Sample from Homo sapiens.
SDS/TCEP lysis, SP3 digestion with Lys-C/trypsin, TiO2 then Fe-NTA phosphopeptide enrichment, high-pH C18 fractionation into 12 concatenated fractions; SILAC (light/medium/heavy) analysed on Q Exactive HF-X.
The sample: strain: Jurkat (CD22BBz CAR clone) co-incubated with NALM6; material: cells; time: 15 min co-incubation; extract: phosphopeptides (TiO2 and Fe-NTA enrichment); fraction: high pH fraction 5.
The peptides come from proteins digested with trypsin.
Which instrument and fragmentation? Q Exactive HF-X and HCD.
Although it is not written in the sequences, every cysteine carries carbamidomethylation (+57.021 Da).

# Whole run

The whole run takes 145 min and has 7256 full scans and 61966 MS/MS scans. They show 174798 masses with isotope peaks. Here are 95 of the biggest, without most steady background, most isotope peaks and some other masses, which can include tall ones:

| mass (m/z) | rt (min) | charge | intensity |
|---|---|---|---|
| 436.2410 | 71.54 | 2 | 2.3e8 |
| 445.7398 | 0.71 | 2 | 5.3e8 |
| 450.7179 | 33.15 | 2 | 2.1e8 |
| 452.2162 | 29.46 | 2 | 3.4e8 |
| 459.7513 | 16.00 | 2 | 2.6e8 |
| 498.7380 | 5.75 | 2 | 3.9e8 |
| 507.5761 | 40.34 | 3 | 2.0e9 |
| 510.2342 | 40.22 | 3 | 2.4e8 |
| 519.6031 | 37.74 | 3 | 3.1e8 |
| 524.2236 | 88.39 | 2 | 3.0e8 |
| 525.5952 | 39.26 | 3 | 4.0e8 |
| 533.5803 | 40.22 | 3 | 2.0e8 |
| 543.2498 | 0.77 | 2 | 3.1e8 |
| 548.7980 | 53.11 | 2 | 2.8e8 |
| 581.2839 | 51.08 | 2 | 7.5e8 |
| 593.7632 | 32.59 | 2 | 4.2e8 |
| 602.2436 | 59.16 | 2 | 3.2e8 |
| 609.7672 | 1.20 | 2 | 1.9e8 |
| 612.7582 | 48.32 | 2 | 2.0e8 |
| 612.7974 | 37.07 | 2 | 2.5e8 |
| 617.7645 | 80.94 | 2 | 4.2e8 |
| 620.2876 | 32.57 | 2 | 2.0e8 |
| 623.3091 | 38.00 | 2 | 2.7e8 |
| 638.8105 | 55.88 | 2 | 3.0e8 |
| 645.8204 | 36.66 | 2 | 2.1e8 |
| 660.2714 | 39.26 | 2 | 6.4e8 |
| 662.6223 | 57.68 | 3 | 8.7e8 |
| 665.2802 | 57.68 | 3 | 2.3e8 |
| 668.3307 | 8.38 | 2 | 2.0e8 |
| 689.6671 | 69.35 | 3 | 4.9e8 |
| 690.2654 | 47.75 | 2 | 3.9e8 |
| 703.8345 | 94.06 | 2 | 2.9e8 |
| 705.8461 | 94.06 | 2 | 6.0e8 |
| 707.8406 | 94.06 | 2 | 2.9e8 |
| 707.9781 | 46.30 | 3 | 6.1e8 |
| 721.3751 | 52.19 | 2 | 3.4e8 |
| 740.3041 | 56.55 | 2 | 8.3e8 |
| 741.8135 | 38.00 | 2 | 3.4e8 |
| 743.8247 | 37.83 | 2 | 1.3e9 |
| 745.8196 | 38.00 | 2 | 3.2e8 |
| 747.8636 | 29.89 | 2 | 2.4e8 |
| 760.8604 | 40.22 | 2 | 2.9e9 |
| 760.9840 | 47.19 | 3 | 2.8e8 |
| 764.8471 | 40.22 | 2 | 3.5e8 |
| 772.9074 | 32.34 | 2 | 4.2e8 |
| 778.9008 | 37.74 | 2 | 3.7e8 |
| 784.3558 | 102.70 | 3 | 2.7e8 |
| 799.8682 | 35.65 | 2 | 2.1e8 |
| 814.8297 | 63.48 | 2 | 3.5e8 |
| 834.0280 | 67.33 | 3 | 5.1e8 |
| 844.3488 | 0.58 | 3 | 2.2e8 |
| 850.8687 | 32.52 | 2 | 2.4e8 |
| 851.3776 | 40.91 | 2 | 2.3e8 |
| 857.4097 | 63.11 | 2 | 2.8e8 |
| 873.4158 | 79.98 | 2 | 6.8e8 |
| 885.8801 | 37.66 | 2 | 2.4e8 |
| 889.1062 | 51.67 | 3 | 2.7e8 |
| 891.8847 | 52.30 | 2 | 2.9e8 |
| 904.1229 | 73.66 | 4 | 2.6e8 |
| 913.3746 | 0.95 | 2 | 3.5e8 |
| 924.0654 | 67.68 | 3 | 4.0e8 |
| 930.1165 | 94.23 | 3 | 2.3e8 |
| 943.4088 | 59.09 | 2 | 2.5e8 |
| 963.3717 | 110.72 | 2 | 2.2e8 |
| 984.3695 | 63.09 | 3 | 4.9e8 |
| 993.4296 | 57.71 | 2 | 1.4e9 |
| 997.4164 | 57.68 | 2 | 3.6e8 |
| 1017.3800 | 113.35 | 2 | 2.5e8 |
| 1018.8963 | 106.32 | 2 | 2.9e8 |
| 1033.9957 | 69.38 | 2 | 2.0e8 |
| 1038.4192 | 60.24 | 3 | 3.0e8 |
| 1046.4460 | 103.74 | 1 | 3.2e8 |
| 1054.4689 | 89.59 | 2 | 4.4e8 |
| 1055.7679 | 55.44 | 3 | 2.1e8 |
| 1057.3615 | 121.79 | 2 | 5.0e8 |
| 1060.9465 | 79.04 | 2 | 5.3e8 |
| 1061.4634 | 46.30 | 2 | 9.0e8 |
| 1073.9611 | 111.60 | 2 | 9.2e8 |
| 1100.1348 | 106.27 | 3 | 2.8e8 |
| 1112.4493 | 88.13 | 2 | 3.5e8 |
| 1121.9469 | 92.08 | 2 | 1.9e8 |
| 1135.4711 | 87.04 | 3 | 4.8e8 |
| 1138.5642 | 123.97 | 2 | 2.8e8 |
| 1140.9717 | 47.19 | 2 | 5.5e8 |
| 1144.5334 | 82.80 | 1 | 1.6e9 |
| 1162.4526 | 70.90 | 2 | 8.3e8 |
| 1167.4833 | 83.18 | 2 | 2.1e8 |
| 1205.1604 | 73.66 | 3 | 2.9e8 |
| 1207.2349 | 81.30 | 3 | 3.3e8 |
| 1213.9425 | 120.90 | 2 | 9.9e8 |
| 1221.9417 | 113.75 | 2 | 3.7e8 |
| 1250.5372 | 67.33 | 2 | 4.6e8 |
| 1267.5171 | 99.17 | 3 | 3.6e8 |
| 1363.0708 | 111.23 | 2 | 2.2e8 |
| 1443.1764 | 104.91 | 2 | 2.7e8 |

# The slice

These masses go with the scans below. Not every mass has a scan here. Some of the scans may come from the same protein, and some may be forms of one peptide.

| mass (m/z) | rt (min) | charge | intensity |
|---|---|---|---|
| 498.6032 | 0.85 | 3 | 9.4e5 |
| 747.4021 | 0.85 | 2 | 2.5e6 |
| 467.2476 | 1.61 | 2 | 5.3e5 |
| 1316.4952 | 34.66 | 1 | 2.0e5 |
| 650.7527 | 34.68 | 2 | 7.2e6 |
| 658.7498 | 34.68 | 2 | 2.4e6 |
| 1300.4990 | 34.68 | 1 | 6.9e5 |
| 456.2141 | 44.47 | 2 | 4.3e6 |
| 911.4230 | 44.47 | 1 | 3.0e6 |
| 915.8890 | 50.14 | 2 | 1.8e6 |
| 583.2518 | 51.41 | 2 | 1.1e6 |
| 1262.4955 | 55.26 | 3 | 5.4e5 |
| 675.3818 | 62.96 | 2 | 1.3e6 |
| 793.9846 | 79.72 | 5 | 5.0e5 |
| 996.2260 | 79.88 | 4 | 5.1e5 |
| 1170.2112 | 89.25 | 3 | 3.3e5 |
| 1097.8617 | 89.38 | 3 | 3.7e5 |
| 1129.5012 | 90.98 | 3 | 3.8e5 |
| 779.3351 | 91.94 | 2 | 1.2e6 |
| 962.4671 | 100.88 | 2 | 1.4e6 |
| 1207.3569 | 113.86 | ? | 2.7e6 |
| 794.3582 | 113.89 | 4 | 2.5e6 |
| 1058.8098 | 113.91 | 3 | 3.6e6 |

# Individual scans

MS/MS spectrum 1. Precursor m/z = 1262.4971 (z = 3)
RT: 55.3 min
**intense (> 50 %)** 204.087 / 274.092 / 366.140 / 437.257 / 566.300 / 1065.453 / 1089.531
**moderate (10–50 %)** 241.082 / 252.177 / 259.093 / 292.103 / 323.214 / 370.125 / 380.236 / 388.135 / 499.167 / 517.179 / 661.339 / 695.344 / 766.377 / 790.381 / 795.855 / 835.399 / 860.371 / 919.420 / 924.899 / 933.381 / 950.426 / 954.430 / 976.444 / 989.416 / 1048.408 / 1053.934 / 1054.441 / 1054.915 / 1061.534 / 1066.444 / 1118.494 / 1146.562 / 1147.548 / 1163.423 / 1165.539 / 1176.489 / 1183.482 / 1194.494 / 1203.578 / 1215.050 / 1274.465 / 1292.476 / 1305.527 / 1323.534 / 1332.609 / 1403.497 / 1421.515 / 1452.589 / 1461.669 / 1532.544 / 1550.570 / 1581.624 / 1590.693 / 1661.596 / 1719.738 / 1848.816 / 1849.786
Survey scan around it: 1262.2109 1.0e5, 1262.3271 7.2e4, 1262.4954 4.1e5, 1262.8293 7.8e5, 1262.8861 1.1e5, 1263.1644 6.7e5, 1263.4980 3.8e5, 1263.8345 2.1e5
Peak identities:
241.082  int. EE-H2O
252.177  y2
259.093  int. EE
323.214  y3
370.125  int. EEE-H2O
380.236  y4
388.135  int. EEE
437.257  y5
517.179  int. EEEE
566.300  y6
661.339  b6
695.344  y7
766.377  y8
790.381  b7
795.855  b15++
835.399  y9-H3PO4
860.371  b16++
919.420  b8
924.899  b17++
933.381  y9
950.426  y10-H3PO4
976.444  b9
989.416  b18++
1048.408  y10
1053.934  b19++
1054.441  b19++ iso1
1061.534  a10
1065.453  y11-H3PO4
1089.531  b10
1146.562  b11
1163.423  y11
1194.494  y12-H3PO4
1203.578  b12
1274.465  y12-H2O
1292.476  y12
1323.534  y13-H3PO4
1332.609  b13
1403.497  y13-H2O
1421.515  y13
1452.589  y14-H3PO4
1461.669  b14
1532.544  y14-H2O
1550.570  y14
1581.624  y15-H3PO4
1590.693  b15
1661.596  y15-H2O
1719.738  b16
1848.816  b17
Proposed sequence: TPQR(+6)GDEEGLGGEEEEEEEEEEEDDS(ph)AEEGGAAR(+6) [0.99]

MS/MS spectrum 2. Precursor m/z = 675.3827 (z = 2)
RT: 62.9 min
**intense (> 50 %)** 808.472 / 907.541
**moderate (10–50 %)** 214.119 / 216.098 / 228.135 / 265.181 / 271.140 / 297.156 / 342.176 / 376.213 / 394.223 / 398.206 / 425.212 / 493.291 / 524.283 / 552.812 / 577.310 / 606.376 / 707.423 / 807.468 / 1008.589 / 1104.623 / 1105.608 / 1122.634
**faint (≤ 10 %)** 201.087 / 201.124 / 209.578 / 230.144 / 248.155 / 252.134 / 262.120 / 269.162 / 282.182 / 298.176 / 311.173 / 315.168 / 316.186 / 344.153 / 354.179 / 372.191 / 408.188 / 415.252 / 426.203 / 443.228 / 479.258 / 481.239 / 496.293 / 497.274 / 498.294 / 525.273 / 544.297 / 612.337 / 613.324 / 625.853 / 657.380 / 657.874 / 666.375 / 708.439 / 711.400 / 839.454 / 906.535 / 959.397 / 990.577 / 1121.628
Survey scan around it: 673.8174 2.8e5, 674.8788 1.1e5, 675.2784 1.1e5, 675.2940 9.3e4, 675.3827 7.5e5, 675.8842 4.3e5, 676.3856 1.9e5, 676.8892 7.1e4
Peak identities:
201.124  int. TV
214.119  int. VN
216.098  int. NT
228.135  b3
248.155  y2-NH3
265.181  y2
271.140  int. GVN
297.156  int. VNT-H2O
298.176  int. TTL-H2O
315.168  int. VNT
316.186  int. TTL
342.176  b4
372.191  int. GVNT
376.213  y3-H2O
394.223  y3
415.252  int. VTTL
425.212  b5-H2O
426.203  b5-NH3
443.228  b5
493.291  y4
524.283  b6-H2O
552.812  y10-H2O++
606.376  y5
666.375  prec-H2O++
707.423  y6
808.472  y7
907.541  y8
990.577  y9-H2O
1008.589  y9
1104.623  y10-H2O
1105.608  y10-NH3
1122.634  y10
Proposed sequence: AGVNTVTTLVENK(+4) [0.99]

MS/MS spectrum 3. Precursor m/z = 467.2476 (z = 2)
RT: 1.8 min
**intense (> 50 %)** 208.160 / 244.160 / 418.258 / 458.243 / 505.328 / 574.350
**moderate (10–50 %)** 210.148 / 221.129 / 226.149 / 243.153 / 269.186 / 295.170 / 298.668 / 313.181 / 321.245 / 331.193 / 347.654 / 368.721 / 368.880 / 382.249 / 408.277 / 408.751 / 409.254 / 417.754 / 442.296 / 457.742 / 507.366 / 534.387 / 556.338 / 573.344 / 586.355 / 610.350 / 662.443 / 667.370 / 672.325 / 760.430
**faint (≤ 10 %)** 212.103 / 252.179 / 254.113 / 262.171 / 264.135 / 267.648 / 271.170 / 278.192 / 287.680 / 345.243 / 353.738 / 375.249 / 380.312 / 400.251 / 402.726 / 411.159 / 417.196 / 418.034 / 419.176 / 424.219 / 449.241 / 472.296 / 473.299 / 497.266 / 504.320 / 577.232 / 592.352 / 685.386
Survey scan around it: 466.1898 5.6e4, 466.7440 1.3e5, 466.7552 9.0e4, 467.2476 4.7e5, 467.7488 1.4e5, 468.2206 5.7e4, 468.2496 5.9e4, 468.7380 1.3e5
Peak identities:
208.160  y2
244.160  b2-H2O
262.171  b2
287.680  y6-H3PO4++
321.245  y3
331.193  b3-H3PO4
353.738  y7-H3PO4++
402.726  y7++
408.277  y4
411.159  b3-H2O
418.258  prec-H3PO4++
458.243  prec-H2O++
505.328  y5
574.350  y6-H3PO4
672.325  y6
685.386  b7-H3PO4
Proposed sequence: EK(+4)S(ph)PSLGK(+4) [0.99]

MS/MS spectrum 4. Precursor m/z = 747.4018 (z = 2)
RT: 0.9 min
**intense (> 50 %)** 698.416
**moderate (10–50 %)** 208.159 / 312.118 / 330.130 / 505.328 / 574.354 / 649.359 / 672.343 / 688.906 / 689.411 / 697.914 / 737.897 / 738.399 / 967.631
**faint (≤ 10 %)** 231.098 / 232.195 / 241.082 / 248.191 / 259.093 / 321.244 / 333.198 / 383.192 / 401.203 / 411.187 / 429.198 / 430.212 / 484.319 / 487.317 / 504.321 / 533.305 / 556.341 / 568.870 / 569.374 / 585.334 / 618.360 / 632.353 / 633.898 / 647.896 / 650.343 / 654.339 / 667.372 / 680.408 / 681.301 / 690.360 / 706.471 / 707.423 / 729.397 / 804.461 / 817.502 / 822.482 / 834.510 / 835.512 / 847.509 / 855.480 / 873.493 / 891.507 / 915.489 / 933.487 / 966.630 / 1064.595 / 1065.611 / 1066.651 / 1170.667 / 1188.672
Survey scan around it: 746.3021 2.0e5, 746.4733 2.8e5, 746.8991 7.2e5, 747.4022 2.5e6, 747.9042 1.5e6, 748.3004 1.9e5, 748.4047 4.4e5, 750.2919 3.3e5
Against scan 3, the neutral mass is about 560.31 Da heavier. The peaks in common include scan 3's y2, y3 and y5. Shifted by that mass: scan 3's b2 to 822.482 (b7 here).
Peak identities:
208.159  y2
231.098  a2
232.195  int. VK(+4)
241.082  b2-H2O
259.093  b2
312.118  b3-H2O
321.244  y3
330.130  b3
401.203  a4
411.187  b4-H2O
429.198  b4
484.319  y9-H3PO4++
487.317  y5-H2O
505.328  y5
533.305  y9++
569.374  y11-H3PO4++
574.354  y6-H3PO4
618.360  y11++
633.898  y12-H3PO4++
672.343  b12++
690.360  b6
698.416  prec-H3PO4++
706.471  y7-H3PO4
738.399  prec-H2O++
822.482  b7
835.512  y8-H3PO4
891.507  b8-H3PO4
933.487  y8
967.631  y9-H3PO4
1065.611  y9
1188.672  b11-H3PO4
Proposed sequence: EEAVK(+4)EK(+4)S(ph)PSLGK(+4) [0.99]

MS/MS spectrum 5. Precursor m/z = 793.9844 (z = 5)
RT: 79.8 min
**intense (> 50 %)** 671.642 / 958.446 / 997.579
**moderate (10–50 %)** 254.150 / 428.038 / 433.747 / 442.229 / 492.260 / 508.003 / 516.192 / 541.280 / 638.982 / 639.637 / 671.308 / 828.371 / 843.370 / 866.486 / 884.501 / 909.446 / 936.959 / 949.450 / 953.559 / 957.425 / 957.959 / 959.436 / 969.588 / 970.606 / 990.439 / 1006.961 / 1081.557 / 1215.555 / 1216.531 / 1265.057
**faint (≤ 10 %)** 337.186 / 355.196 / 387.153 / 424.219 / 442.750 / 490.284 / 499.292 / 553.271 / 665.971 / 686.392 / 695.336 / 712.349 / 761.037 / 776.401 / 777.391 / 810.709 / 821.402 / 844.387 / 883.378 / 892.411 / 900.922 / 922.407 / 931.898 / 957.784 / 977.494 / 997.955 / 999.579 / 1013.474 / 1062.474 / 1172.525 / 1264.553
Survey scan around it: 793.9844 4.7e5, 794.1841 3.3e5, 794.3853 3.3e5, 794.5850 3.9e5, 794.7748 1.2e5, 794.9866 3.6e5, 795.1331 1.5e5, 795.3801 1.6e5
Peak identities:
254.150  int. PGV
355.196  int. PGVT
387.153  y6++
433.747  b8-H2O++
442.229  int. PGVTS
442.750  b8++
490.284  b9-H2O++
492.260  y4
499.292  b9++
516.192  int. PSSDE
671.642  y17+++
686.392  b6
843.370  y22+++
844.387  y14++
866.486  b8-H2O
909.446  y16-H3PO4++
969.588  a9
977.494  b19++
990.439  y27+++
997.579  b9
997.955  y17-H2O++
1006.961  y17++
1062.474  y18-H2O++
1215.555  y22-H3PO4++
1264.553  y22++
1265.057  y22++ iso1
Proposed sequence: TPPR(+6)DLPTIPGVTSPSSDEPPMEASQSHLR(+6)NS(ph)PEDK(+4) [0.70]; or TPPR(+6)DLPTIPGVTSPSSDEPPMEASQS(ph)HLR(+6)NSPEDK(+4) [0.10]; or TPPR(+6)DLPTIPGVTSPSSDEPPMEAS(ph)QSHLR(+6)NSPEDK(+4) [0.10]
Localization is not certain.

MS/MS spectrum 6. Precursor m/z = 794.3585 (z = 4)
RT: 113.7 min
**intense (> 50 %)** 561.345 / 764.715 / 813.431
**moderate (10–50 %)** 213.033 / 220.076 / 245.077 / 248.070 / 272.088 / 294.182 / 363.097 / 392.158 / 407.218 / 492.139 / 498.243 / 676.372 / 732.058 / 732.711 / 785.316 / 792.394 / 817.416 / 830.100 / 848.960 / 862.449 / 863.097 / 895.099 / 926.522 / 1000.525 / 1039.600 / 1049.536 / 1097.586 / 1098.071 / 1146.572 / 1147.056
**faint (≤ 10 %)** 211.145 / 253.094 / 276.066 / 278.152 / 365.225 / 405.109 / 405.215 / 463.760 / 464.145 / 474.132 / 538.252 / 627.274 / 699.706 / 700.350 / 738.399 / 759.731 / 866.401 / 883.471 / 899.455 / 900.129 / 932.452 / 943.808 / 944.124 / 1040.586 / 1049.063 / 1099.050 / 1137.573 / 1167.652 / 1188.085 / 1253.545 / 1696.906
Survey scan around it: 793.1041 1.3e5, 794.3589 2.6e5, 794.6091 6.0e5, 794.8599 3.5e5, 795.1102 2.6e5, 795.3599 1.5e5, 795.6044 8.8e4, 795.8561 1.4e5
Peak identities:
211.145  int. PL
220.076  a2
245.077  int. DE
248.070  b2
253.094  int. HD
276.066  int. CD
363.097  b3
365.225  y3
392.158  int. PLT(ph)
405.109  int. CDE
407.218  y7++
463.760  y8++
464.145  a4
474.132  b4-H2O
492.139  b4
561.345  y5
676.372  y6
764.715  y20+++
785.316  b7-H3PO4
813.431  y7
848.960  y15++
883.471  y16-H3PO4++
895.099  y23+++
926.522  y8
932.452  y16++
1000.525  y18-H3PO4++
1039.600  y9
1049.063  y19-H3PO4++
1097.586  y20-H3PO4++
1137.573  y20-H2O++
1146.572  y20++
1167.652  y10
1188.085  y21-H3PO4++
1696.906  y15
Proposed sequence: SCDEPLT(ph)PPPHS(ph)PTSMLQLIHDPVSPR(+6) [0.98]

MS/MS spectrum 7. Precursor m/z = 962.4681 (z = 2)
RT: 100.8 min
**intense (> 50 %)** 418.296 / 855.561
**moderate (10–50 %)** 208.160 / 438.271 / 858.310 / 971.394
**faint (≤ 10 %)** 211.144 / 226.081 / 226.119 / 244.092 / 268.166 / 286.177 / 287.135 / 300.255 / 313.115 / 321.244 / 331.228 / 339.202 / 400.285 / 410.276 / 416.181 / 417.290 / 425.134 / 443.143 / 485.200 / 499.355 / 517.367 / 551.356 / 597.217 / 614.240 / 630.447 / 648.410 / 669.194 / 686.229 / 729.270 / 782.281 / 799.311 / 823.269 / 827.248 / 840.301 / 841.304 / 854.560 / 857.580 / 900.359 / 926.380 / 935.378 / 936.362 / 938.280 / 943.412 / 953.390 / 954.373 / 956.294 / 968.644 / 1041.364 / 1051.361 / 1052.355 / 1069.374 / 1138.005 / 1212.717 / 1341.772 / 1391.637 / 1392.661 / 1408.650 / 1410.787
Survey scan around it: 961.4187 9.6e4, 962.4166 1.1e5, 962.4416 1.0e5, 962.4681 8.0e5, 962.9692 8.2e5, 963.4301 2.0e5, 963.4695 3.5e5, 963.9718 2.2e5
Peak identities:
208.160  y2
211.144  int. IP
226.081  int. NE-H2O
226.119  int. PQ
244.092  int. NE
268.166  int. PIG
287.135  b3
321.244  y3
339.202  int. IPQ
400.285  y4-H2O
416.181  b4
418.296  y4
438.271  int. PQLV
485.200  b5-H3PO4
517.367  y5
614.240  b6-H3PO4
630.447  y6
648.410  int. PQLVPI
729.270  b7-H3PO4
827.248  b7
855.561  y8
858.310  b8-H3PO4
938.280  b8-H2O
956.294  b8
968.644  y9
971.394  b9-H3PO4
1051.361  b9-H2O
1052.355  b9-NH3
1069.374  b9
1212.717  y11
1341.772  y12
1408.650  b13-H3PO4
1410.787  y13-H3PO4
Proposed sequence: ATNES(ph)EDEIPQLVPIGK(+4) [0.99]

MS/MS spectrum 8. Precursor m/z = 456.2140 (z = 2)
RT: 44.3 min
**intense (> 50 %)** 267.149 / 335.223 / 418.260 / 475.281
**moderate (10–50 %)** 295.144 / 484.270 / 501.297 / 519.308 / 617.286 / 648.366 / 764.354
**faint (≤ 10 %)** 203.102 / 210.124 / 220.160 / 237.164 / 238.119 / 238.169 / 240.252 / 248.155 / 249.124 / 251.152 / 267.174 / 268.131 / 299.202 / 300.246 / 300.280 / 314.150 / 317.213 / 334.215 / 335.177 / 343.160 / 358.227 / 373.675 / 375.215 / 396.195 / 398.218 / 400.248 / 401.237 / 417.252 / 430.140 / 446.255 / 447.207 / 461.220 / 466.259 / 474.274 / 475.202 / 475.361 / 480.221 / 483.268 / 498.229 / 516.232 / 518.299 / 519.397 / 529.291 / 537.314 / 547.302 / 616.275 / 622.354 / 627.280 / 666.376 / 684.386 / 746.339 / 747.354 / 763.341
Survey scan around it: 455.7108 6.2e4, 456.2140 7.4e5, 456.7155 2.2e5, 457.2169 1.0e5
Peak identities:
220.160  y2-H2O
238.169  y2
249.124  int. FT
267.149  a2
295.144  b2
317.213  y3-H2O
335.223  y3
373.675  y6-H2O++
396.195  b3
418.260  y4-H3PO4
430.140  int. FTT(ph)
447.207  prec-H2O++
498.229  y4-H2O
516.232  y4
519.308  y5-H3PO4
617.286  y5
666.376  y6-H3PO4
746.339  y6-H2O
764.354  y6
Proposed sequence: FFTT(ph)PSK(+4) [0.99]

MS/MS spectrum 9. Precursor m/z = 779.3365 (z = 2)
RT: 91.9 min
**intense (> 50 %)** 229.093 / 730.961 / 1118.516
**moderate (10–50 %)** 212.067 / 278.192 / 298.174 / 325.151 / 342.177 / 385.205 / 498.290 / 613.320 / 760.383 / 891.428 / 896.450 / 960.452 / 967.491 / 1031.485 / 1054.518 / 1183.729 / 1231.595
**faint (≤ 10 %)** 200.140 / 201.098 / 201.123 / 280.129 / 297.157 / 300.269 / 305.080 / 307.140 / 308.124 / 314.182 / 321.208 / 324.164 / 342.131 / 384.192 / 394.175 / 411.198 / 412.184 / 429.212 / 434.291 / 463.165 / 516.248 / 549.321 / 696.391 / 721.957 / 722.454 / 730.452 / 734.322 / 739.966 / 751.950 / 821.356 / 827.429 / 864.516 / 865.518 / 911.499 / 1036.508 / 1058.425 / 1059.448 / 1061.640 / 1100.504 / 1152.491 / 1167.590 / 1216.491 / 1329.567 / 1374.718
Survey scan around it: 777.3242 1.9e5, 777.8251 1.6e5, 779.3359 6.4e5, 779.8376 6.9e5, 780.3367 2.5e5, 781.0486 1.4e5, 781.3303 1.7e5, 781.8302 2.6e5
Peak identities:
201.098  a2
201.123  int. LS
212.067  b2-NH3
229.093  b2
298.174  y2
314.182  a3
321.208  y3-CH4SO
324.164  b3-H2O
325.151  b3-NH3
342.177  b3
385.205  y3
411.198  b4-H2O
412.184  b4-NH3
429.212  b4
434.291  y4-CH4SO
498.290  y4
516.248  y9-H3PO4++
549.321  y5-CH4SO
613.320  y5
696.391  y6-CH4SO
760.383  y6
827.429  y7-CH4SO
891.428  y7
960.452  y8-H3PO4
1031.485  y9-H3PO4
1058.425  y8
1118.516  y10-H3PO4
1152.491  y10-CH4SO
1216.491  y10
1231.595  y11-H3PO4
1329.567  y11
Proposed sequence: NNLSAS(ph)MFDLSM(ox)K(+4) [0.99]

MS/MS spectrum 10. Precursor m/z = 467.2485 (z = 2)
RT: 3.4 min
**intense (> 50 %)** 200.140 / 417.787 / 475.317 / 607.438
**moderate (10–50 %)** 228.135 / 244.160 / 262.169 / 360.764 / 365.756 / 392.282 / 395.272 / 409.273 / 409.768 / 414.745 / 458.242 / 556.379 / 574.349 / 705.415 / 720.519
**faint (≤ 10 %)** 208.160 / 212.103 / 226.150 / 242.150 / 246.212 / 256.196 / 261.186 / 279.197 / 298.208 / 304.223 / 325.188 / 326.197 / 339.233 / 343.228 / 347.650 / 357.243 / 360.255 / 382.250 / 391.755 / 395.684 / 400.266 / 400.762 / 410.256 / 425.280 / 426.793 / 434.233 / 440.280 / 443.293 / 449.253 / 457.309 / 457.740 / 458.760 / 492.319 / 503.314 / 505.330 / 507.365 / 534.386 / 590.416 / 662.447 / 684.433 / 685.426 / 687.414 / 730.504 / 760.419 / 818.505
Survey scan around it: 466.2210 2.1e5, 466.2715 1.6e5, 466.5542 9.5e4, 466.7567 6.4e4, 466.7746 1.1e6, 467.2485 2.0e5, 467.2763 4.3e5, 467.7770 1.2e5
Peak identities:
208.160  y2
244.160  b2-H2O
262.169  b2
458.242  prec-H2O++
505.330  y5
574.349  y6-H3PO4
Proposed sequence: EK(+4)S(ph)PSLGK(+4) [0.25]

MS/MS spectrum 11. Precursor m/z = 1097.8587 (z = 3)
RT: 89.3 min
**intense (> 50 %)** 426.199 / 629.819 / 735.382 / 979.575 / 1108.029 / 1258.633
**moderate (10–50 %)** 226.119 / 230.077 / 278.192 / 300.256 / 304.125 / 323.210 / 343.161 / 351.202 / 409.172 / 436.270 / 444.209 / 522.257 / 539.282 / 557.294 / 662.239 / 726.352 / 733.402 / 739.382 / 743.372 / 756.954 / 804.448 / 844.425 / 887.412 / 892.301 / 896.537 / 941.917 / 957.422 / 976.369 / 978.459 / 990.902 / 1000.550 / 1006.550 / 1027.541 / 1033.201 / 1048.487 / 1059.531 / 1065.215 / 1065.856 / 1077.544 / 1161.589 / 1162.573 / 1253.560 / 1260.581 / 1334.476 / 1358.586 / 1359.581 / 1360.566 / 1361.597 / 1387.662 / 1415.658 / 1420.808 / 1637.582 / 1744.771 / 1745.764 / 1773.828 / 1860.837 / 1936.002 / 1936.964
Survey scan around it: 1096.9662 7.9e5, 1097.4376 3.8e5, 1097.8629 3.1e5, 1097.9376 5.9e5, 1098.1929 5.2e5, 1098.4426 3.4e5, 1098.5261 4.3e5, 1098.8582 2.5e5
Peak identities:
539.282  b9++
629.819  y11++
733.402  y6
804.448  y7
887.412  y16++
979.575  b9-H3PO4
1059.531  b9-H2O
1065.215  prec-H3PO4+++
1077.544  b9
1108.029  y21++
1161.589  y10
1258.633  y11
1387.662  y12
1420.808  b14-H3PO4
1773.828  y16
1860.837  y17
1936.002  b19-H3PO4
Proposed sequence: T(ph)PPR(+6)DLPTIPGVTSPSSDEPPMEASQSHLR(+6) [0.90]

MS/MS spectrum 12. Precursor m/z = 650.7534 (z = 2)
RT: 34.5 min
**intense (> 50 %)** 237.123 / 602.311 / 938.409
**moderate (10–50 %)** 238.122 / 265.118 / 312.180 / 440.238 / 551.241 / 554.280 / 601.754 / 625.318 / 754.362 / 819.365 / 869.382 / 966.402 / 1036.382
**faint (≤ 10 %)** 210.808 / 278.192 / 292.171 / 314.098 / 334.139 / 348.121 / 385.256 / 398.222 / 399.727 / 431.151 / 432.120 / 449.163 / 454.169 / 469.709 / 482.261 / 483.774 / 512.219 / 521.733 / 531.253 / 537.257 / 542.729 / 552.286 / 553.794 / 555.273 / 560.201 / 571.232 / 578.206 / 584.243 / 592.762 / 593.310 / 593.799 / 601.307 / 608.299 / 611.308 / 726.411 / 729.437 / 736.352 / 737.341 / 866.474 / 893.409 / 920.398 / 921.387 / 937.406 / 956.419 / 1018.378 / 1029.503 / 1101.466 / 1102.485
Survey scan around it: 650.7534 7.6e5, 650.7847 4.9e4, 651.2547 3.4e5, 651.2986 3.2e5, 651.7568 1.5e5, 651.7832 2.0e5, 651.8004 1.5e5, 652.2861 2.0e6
Peak identities:
237.123  a2
265.118  b2
312.180  y2
334.139  b3-H3PO4
432.120  b3
440.238  y3
449.163  b4-H3PO4
469.709  y8-H3PO4++
537.257  y4-NH3
551.241  y9-H3PO4++
554.280  y4
578.206  b5-H3PO4
608.299  y5-NH3
625.318  y5
736.352  y6-H2O
737.341  y6-NH3
754.362  y6
869.382  y7
938.409  y8-H3PO4
1018.378  y8-H2O
1036.382  y8
1101.466  y9-H3PO4
Proposed sequence: TYS(ph)DEANQMR(+6) [0.99]

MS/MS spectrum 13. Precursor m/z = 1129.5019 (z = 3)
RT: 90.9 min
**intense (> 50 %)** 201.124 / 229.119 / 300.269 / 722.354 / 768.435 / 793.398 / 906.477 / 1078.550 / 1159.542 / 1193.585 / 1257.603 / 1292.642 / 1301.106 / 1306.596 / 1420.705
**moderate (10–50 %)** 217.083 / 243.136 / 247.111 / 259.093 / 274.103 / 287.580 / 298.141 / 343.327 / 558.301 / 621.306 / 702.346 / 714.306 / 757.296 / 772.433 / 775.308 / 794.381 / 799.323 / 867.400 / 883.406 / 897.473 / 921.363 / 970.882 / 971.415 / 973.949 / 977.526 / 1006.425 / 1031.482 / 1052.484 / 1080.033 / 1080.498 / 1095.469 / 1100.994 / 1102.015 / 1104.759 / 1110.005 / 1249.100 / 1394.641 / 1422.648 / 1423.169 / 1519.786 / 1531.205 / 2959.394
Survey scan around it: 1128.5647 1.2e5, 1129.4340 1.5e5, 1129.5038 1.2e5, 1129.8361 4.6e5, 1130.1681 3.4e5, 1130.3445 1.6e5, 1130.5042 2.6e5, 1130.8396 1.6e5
Peak identities:
201.124  a2
217.083  int. SE
229.119  b2
259.093  int. EE
274.103  int. SEG
298.141  b3-H2O
621.306  y5
702.346  y13-NH3++
722.354  y6
757.296  b8-H2O
775.308  b8
793.398  y7
906.477  y8
971.415  b10
977.526  y9
1052.484  b11-H2O
1078.550  y10
1110.005  y20-H3PO4++
1159.542  y21-H3PO4++
1193.585  y11
1257.603  y23-H3PO4++
1292.642  y12
1301.106  y24-H3PO4++
1306.596  y23++
1420.705  y13
1422.648  y27-H3PO4++
1519.786  y14
Proposed sequence: DISEGGESPVVQS(ph)DEEEVQVDTALATSHTDR(+6) [0.99]

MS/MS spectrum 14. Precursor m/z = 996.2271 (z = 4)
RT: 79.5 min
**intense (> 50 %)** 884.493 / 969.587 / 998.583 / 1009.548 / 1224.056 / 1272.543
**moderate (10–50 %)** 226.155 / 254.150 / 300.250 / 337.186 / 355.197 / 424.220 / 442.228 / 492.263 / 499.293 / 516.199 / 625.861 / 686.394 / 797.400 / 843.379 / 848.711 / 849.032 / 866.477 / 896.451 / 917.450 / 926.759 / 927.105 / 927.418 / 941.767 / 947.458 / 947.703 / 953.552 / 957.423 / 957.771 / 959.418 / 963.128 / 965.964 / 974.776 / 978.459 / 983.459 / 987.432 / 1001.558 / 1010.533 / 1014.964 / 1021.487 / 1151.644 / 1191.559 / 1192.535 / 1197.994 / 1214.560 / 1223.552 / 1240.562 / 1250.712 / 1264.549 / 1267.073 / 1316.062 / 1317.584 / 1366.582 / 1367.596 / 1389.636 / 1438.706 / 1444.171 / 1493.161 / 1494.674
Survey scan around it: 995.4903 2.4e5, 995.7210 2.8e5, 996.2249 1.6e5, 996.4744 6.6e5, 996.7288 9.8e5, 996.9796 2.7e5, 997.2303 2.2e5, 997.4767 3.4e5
Peak identities:
254.150  int. PGV
355.197  int. PGVT
442.228  int. PGVTS
492.263  y4
499.293  b9++
625.861  b12++
686.394  b6
848.711  y22+++
866.477  b8-H2O
884.493  b8
917.450  y16-H3PO4++
957.423  y16-H2O++
965.964  y17-H3PO4++
1014.964  y17++
1151.644  b11
1223.552  y22-H3PO4++
1224.056  y22-H3PO4++ iso1
1250.712  b12
1267.073  y23-H3PO4++
1272.543  y22++
1316.062  y23++
1317.584  y24-H3PO4++
1366.582  y24++
1444.171  y27-H3PO4++
1493.161  y27++
Proposed sequence: TPPR(+6)DLPTIPGVTSPSSDEPPM(ox)EASQSHLR(+6)NS(ph)PEDK(+4) [0.60]; or TPPR(+6)DLPTIPGVTSPSSDEPPM(ox)EAS(ph)QSHLR(+6)NSPEDK(+4) [0.15]; or TPPR(+6)DLPTIPGVTSPSSDEPPM(ox)EASQS(ph)HLR(+6)NSPEDK(+4) [0.10]
Localization is not certain.

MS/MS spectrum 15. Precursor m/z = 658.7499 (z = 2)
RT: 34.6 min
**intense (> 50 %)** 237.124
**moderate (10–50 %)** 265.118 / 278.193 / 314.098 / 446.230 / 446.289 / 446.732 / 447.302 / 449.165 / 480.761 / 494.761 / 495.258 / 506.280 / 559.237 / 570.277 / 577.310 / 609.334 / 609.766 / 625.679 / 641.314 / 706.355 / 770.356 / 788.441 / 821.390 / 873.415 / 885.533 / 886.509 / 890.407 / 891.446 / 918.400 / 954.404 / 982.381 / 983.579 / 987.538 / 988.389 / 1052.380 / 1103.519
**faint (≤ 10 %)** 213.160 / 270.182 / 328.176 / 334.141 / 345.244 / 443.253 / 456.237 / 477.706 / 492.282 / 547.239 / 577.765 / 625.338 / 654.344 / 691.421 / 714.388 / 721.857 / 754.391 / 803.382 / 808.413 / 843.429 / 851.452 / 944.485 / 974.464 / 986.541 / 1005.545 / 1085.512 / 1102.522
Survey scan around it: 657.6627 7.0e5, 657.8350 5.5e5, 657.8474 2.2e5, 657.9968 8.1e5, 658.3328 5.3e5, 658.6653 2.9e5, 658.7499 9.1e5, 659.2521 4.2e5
Against scan 12, the neutral mass is about 15.99 Da heavier. Recurring here: that scan's b2. Moved by the same mass: scan 12's y2 to 328.176, y3 to 456.237, y4 to 570.277, y5 to 641.314, y6 to 770.356.
Peak identities:
237.124  a2
265.118  b2
328.176  y2
334.141  b3-H3PO4
449.165  b4-H3PO4
456.237  y3
477.706  y8-H3PO4++
506.280  y4-CH4SO
559.237  y9-H3PO4++
570.277  y4
609.766  prec-H3PO4++
641.314  y5
706.355  y6-CH4SO
770.356  y6
821.390  y7-CH4SO
954.404  y8-H3PO4
988.389  y8-CH4SO
1052.380  y8
Proposed sequence: TYS(ph)DEANQM(ox)R(+6) [0.99]

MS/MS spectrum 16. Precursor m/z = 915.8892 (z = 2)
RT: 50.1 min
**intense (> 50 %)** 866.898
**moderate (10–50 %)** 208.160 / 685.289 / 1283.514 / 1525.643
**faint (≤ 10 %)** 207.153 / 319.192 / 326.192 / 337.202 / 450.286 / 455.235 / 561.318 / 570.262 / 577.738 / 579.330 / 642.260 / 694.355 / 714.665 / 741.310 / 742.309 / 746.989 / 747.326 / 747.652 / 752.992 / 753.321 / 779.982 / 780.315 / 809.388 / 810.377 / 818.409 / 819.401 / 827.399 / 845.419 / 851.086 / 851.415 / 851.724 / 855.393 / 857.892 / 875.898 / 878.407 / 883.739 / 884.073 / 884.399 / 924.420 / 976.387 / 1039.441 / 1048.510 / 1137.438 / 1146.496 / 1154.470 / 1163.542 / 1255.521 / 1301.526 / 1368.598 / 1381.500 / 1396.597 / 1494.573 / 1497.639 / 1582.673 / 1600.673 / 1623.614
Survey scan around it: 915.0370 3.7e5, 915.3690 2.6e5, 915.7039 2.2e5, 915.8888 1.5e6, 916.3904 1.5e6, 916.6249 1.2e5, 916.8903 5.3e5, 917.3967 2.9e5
Peak identities:
208.160  y2
319.192  y3-H2O
326.192  b2
337.202  y3
450.286  y4
455.235  b3
561.318  y5-H2O
570.262  b4
577.738  b10-H3PO4++
579.330  y5
642.260  b11-H3PO4++
685.289  b5
694.355  y6
742.309  b6
809.388  y7
827.399  a7
855.393  b7
866.898  prec-H3PO4++
878.407  y8-H3PO4
924.420  b8-H3PO4
976.387  y8
1039.441  b9-H3PO4
1048.510  y10-H3PO4
1146.496  y10
1154.470  b10-H3PO4
1163.542  y11-H3PO4
1283.514  b11-H3PO4
1381.500  b11
1396.597  b12-H3PO4
1494.573  b12
1525.643  b13-H3PO4
1582.673  b14-H3PO4
1623.614  b13
Proposed sequence: R(+6)YEDDGIS(ph)DDEIEGK(+4) [0.99]

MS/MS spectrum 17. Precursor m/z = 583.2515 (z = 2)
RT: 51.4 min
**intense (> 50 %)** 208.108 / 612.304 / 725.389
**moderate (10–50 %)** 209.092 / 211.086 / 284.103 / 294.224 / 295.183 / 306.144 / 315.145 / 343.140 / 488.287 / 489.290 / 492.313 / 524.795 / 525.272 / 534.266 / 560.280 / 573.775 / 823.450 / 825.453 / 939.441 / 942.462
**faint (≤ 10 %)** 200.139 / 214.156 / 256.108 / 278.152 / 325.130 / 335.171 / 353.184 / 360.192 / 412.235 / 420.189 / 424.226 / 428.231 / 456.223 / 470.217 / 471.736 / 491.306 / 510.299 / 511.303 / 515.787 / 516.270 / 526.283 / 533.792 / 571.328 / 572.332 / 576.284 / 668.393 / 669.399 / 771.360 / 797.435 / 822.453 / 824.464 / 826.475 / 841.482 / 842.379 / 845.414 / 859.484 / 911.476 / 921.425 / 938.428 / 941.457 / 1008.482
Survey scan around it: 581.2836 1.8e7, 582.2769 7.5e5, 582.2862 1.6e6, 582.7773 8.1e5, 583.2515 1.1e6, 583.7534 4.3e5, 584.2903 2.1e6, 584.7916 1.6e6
Peak identities:
278.152  y3-NH3
295.183  y3
343.140  b3-H3PO4
424.226  y4
456.223  b4-H3PO4
525.272  y5
534.266  prec-H3PO4++
612.304  y6
725.389  y7
911.476  y8
Proposed sequence: S(ph)SWLSTEGGR(+6) [0.50]; or SS(ph)WLSTEGGR(+6) [0.50]
Localization is not certain.

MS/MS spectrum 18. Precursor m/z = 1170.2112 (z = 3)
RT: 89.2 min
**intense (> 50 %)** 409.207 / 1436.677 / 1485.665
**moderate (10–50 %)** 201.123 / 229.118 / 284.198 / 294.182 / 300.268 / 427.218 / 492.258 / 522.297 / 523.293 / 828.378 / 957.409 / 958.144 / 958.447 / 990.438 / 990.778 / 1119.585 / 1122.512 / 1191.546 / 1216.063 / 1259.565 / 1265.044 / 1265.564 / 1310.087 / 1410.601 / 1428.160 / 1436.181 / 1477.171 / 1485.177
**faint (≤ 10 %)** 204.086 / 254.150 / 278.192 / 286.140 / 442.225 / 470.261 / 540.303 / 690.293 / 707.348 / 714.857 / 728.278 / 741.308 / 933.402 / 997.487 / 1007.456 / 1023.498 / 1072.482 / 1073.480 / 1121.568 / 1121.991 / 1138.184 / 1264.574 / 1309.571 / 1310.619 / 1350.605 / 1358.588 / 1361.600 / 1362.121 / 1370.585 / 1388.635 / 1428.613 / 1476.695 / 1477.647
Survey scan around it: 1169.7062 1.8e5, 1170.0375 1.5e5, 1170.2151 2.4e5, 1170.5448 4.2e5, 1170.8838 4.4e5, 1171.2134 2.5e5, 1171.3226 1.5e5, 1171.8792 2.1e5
Peak identities:
201.123  a2
229.118  b2
254.150  int. PGV
286.140  int. TSP
409.207  b4-H2O
427.218  b4
492.258  y4
522.297  b5-H2O
540.303  b5
958.447  y16++
1264.574  y22++
1358.588  y24++
1436.181  y27-H3PO4++
1485.177  y27++
Proposed sequence: DLPTIPGVTSPSSDEPPMEASQSHLR(+6)NS(ph)PEDK(+4) [0.45]; or DLPTIPGVTSPSSDEPPMEASQS(ph)HLR(+6)NSPEDK(+4) [0.10]
Localization is not certain.

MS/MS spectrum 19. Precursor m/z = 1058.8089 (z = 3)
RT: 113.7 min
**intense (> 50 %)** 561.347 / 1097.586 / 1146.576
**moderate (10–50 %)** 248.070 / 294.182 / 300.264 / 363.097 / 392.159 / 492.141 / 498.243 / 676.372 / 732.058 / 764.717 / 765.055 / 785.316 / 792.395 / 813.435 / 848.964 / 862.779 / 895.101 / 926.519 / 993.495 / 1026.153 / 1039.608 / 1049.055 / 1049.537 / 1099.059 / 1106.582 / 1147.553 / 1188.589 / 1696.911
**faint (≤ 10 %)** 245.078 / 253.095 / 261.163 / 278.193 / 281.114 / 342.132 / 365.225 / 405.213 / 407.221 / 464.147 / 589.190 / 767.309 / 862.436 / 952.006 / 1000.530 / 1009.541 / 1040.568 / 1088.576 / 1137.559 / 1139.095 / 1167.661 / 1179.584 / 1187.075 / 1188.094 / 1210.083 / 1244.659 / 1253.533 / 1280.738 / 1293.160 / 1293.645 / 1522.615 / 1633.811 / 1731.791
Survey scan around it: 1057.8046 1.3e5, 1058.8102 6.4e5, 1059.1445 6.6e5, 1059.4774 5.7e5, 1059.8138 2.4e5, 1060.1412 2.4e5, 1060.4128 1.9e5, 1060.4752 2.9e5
Same neutral mass as scan 6, at another charge and at about the same time. The peaks in common include scan 6's y7, y7++, y8, y9, y10, y15, y15++ and y20++.
Peak identities:
245.078  int. DE
248.070  b2
253.095  int. HD
261.163  y2-NH3
278.193  y2
342.132  int. DEP
363.097  b3
365.225  y3
392.159  int. PLT(ph)
407.221  y7++
464.147  a4
492.141  b4
561.347  y5
589.190  b5
676.372  y6
785.316  b7-H3PO4
813.435  y7
848.964  y15++
926.519  y8
952.006  y17-H3PO4++
1000.530  y18-H3PO4++
1026.153  prec-H3PO4+++
1039.608  y9
1049.055  y19-H3PO4++
1097.586  y20-H3PO4++
1137.559  y20-H2O++
1146.576  y20++
1167.661  y10
1188.094  y21-H3PO4++
1188.589  y21-H3PO4++ iso1
1280.738  y11
1293.160  y23-H3PO4++
1696.911  y15
Proposed sequence: SCDEPLT(ph)PPPHS(ph)PTSMLQLIHDPVSPR(+6) [0.99]

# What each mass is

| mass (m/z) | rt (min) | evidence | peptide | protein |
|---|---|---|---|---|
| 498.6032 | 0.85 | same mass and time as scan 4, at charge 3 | EEAVK(+4)EK(+4)S(ph)PSLGK(+4) | RSL1D1 |
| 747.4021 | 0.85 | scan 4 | EEAVK(+4)EK(+4)S(ph)PSLGK(+4) | RSL1D1 |
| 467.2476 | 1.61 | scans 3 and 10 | EK(+4)S(ph)PSLGK(+4) | RSL1D1 |
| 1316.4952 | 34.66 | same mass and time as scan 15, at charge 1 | TYS(ph)DEANQM(ox)R(+6) | RAB11FIP5 |
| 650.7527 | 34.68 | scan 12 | TYS(ph)DEANQMR(+6) | RAB11FIP5 |
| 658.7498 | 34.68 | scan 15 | TYS(ph)DEANQM(ox)R(+6) | RAB11FIP5 |
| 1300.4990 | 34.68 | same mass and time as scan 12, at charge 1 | TYS(ph)DEANQMR(+6) | RAB11FIP5 |
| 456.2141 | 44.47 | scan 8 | FFTT(ph)PSK(+4) | RSL1D1 |
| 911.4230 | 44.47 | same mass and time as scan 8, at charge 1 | FFTT(ph)PSK(+4) | RSL1D1 |
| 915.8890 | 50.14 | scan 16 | R(+6)YEDDGIS(ph)DDEIEGK(+4) | KDM2A |
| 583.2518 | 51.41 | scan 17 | S(ph)SWLSTEGGR(+6) (site uncertain) | RAB11FIP5 |
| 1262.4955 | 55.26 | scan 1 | TPQR(+6)GDEEGLGGEEEEEEEEEEEDDS(ph)AEEGGAAR(+6) | KDM2A |
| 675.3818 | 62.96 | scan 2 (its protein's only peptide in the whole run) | AGVNTVTTLVENK(+4) | RPL7A (rests on one peptide) |
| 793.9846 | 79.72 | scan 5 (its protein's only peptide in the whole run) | TPPR(+6)DLPTIPGVTSPSSDEPPMEASQSHLR(+6)NS(ph)PEDK(+4) (site uncertain) | EIF4EBP1 (rests on one peptide) |
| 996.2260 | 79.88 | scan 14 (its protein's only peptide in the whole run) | TPPR(+6)DLPTIPGVTSPSSDEPPM(ox)EASQSHLR(+6)NS(ph)PEDK(+4) (site uncertain) | EIF4EBP1 (rests on one peptide) |
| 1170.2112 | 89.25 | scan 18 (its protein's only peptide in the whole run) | DLPTIPGVTSPSSDEPPMEASQSHLR(+6)NS(ph)PEDK(+4) (only a guess) | EIF4EBP1, if the peptide is right (rests on one peptide) |
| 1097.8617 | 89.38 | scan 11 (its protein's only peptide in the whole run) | T(ph)PPR(+6)DLPTIPGVTSPSSDEPPMEASQSHLR(+6) | EIF4EBP1 (rests on one peptide) |
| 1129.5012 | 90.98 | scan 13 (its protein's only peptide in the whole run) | DISEGGESPVVQS(ph)DEEEVQVDTALATSHTDR(+6) | DTNBP1 (rests on one peptide) |
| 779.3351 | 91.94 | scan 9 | NNLSAS(ph)MFDLSM(ox)K(+4) | RAB11FIP5 |
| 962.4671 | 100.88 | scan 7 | ATNES(ph)EDEIPQLVPIGK(+4) | RSL1D1 |
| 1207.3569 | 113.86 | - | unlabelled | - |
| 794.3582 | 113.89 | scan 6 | SCDEPLT(ph)PPPHS(ph)PTSMLQLIHDPVSPR(+6) | KDM2A |
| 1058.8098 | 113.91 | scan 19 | SCDEPLT(ph)PPPHS(ph)PTSMLQLIHDPVSPR(+6) | KDM2A |

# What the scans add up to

- Scans 1, 6, 16 and 19: 3 peptides of Lysine-specific demethylase 2A (KDM2A, Q9Y2K7). These scans cover residues 21-35, 707-733 and 844-877 of its 1162 residues.
- Scans 3, 4, 7 and 8: 4 peptides of Ribosomal L1 domain-containing protein 1 (RSL1D1, O76021). These scans cover residues 357-373, 436-448 and 462-468 of its 490 residues. Scan 10 may belong here too.
- Scans 5, 11 and 14: 2 peptides of Eukaryotic translation initiation factor 4E-binding protein 1 (EIF4EBP1, Q13541). These scans cover residues 70-105 of its 118 residues. Scan 18 may belong here too.
- Scans 9, 12, 15 and 17: 3 peptides of Rab11 family-interacting protein 5 (RAB11FIP5, Q9BXF6). These scans cover residues 171-183, 282-291 and 305-314 of its 653 residues.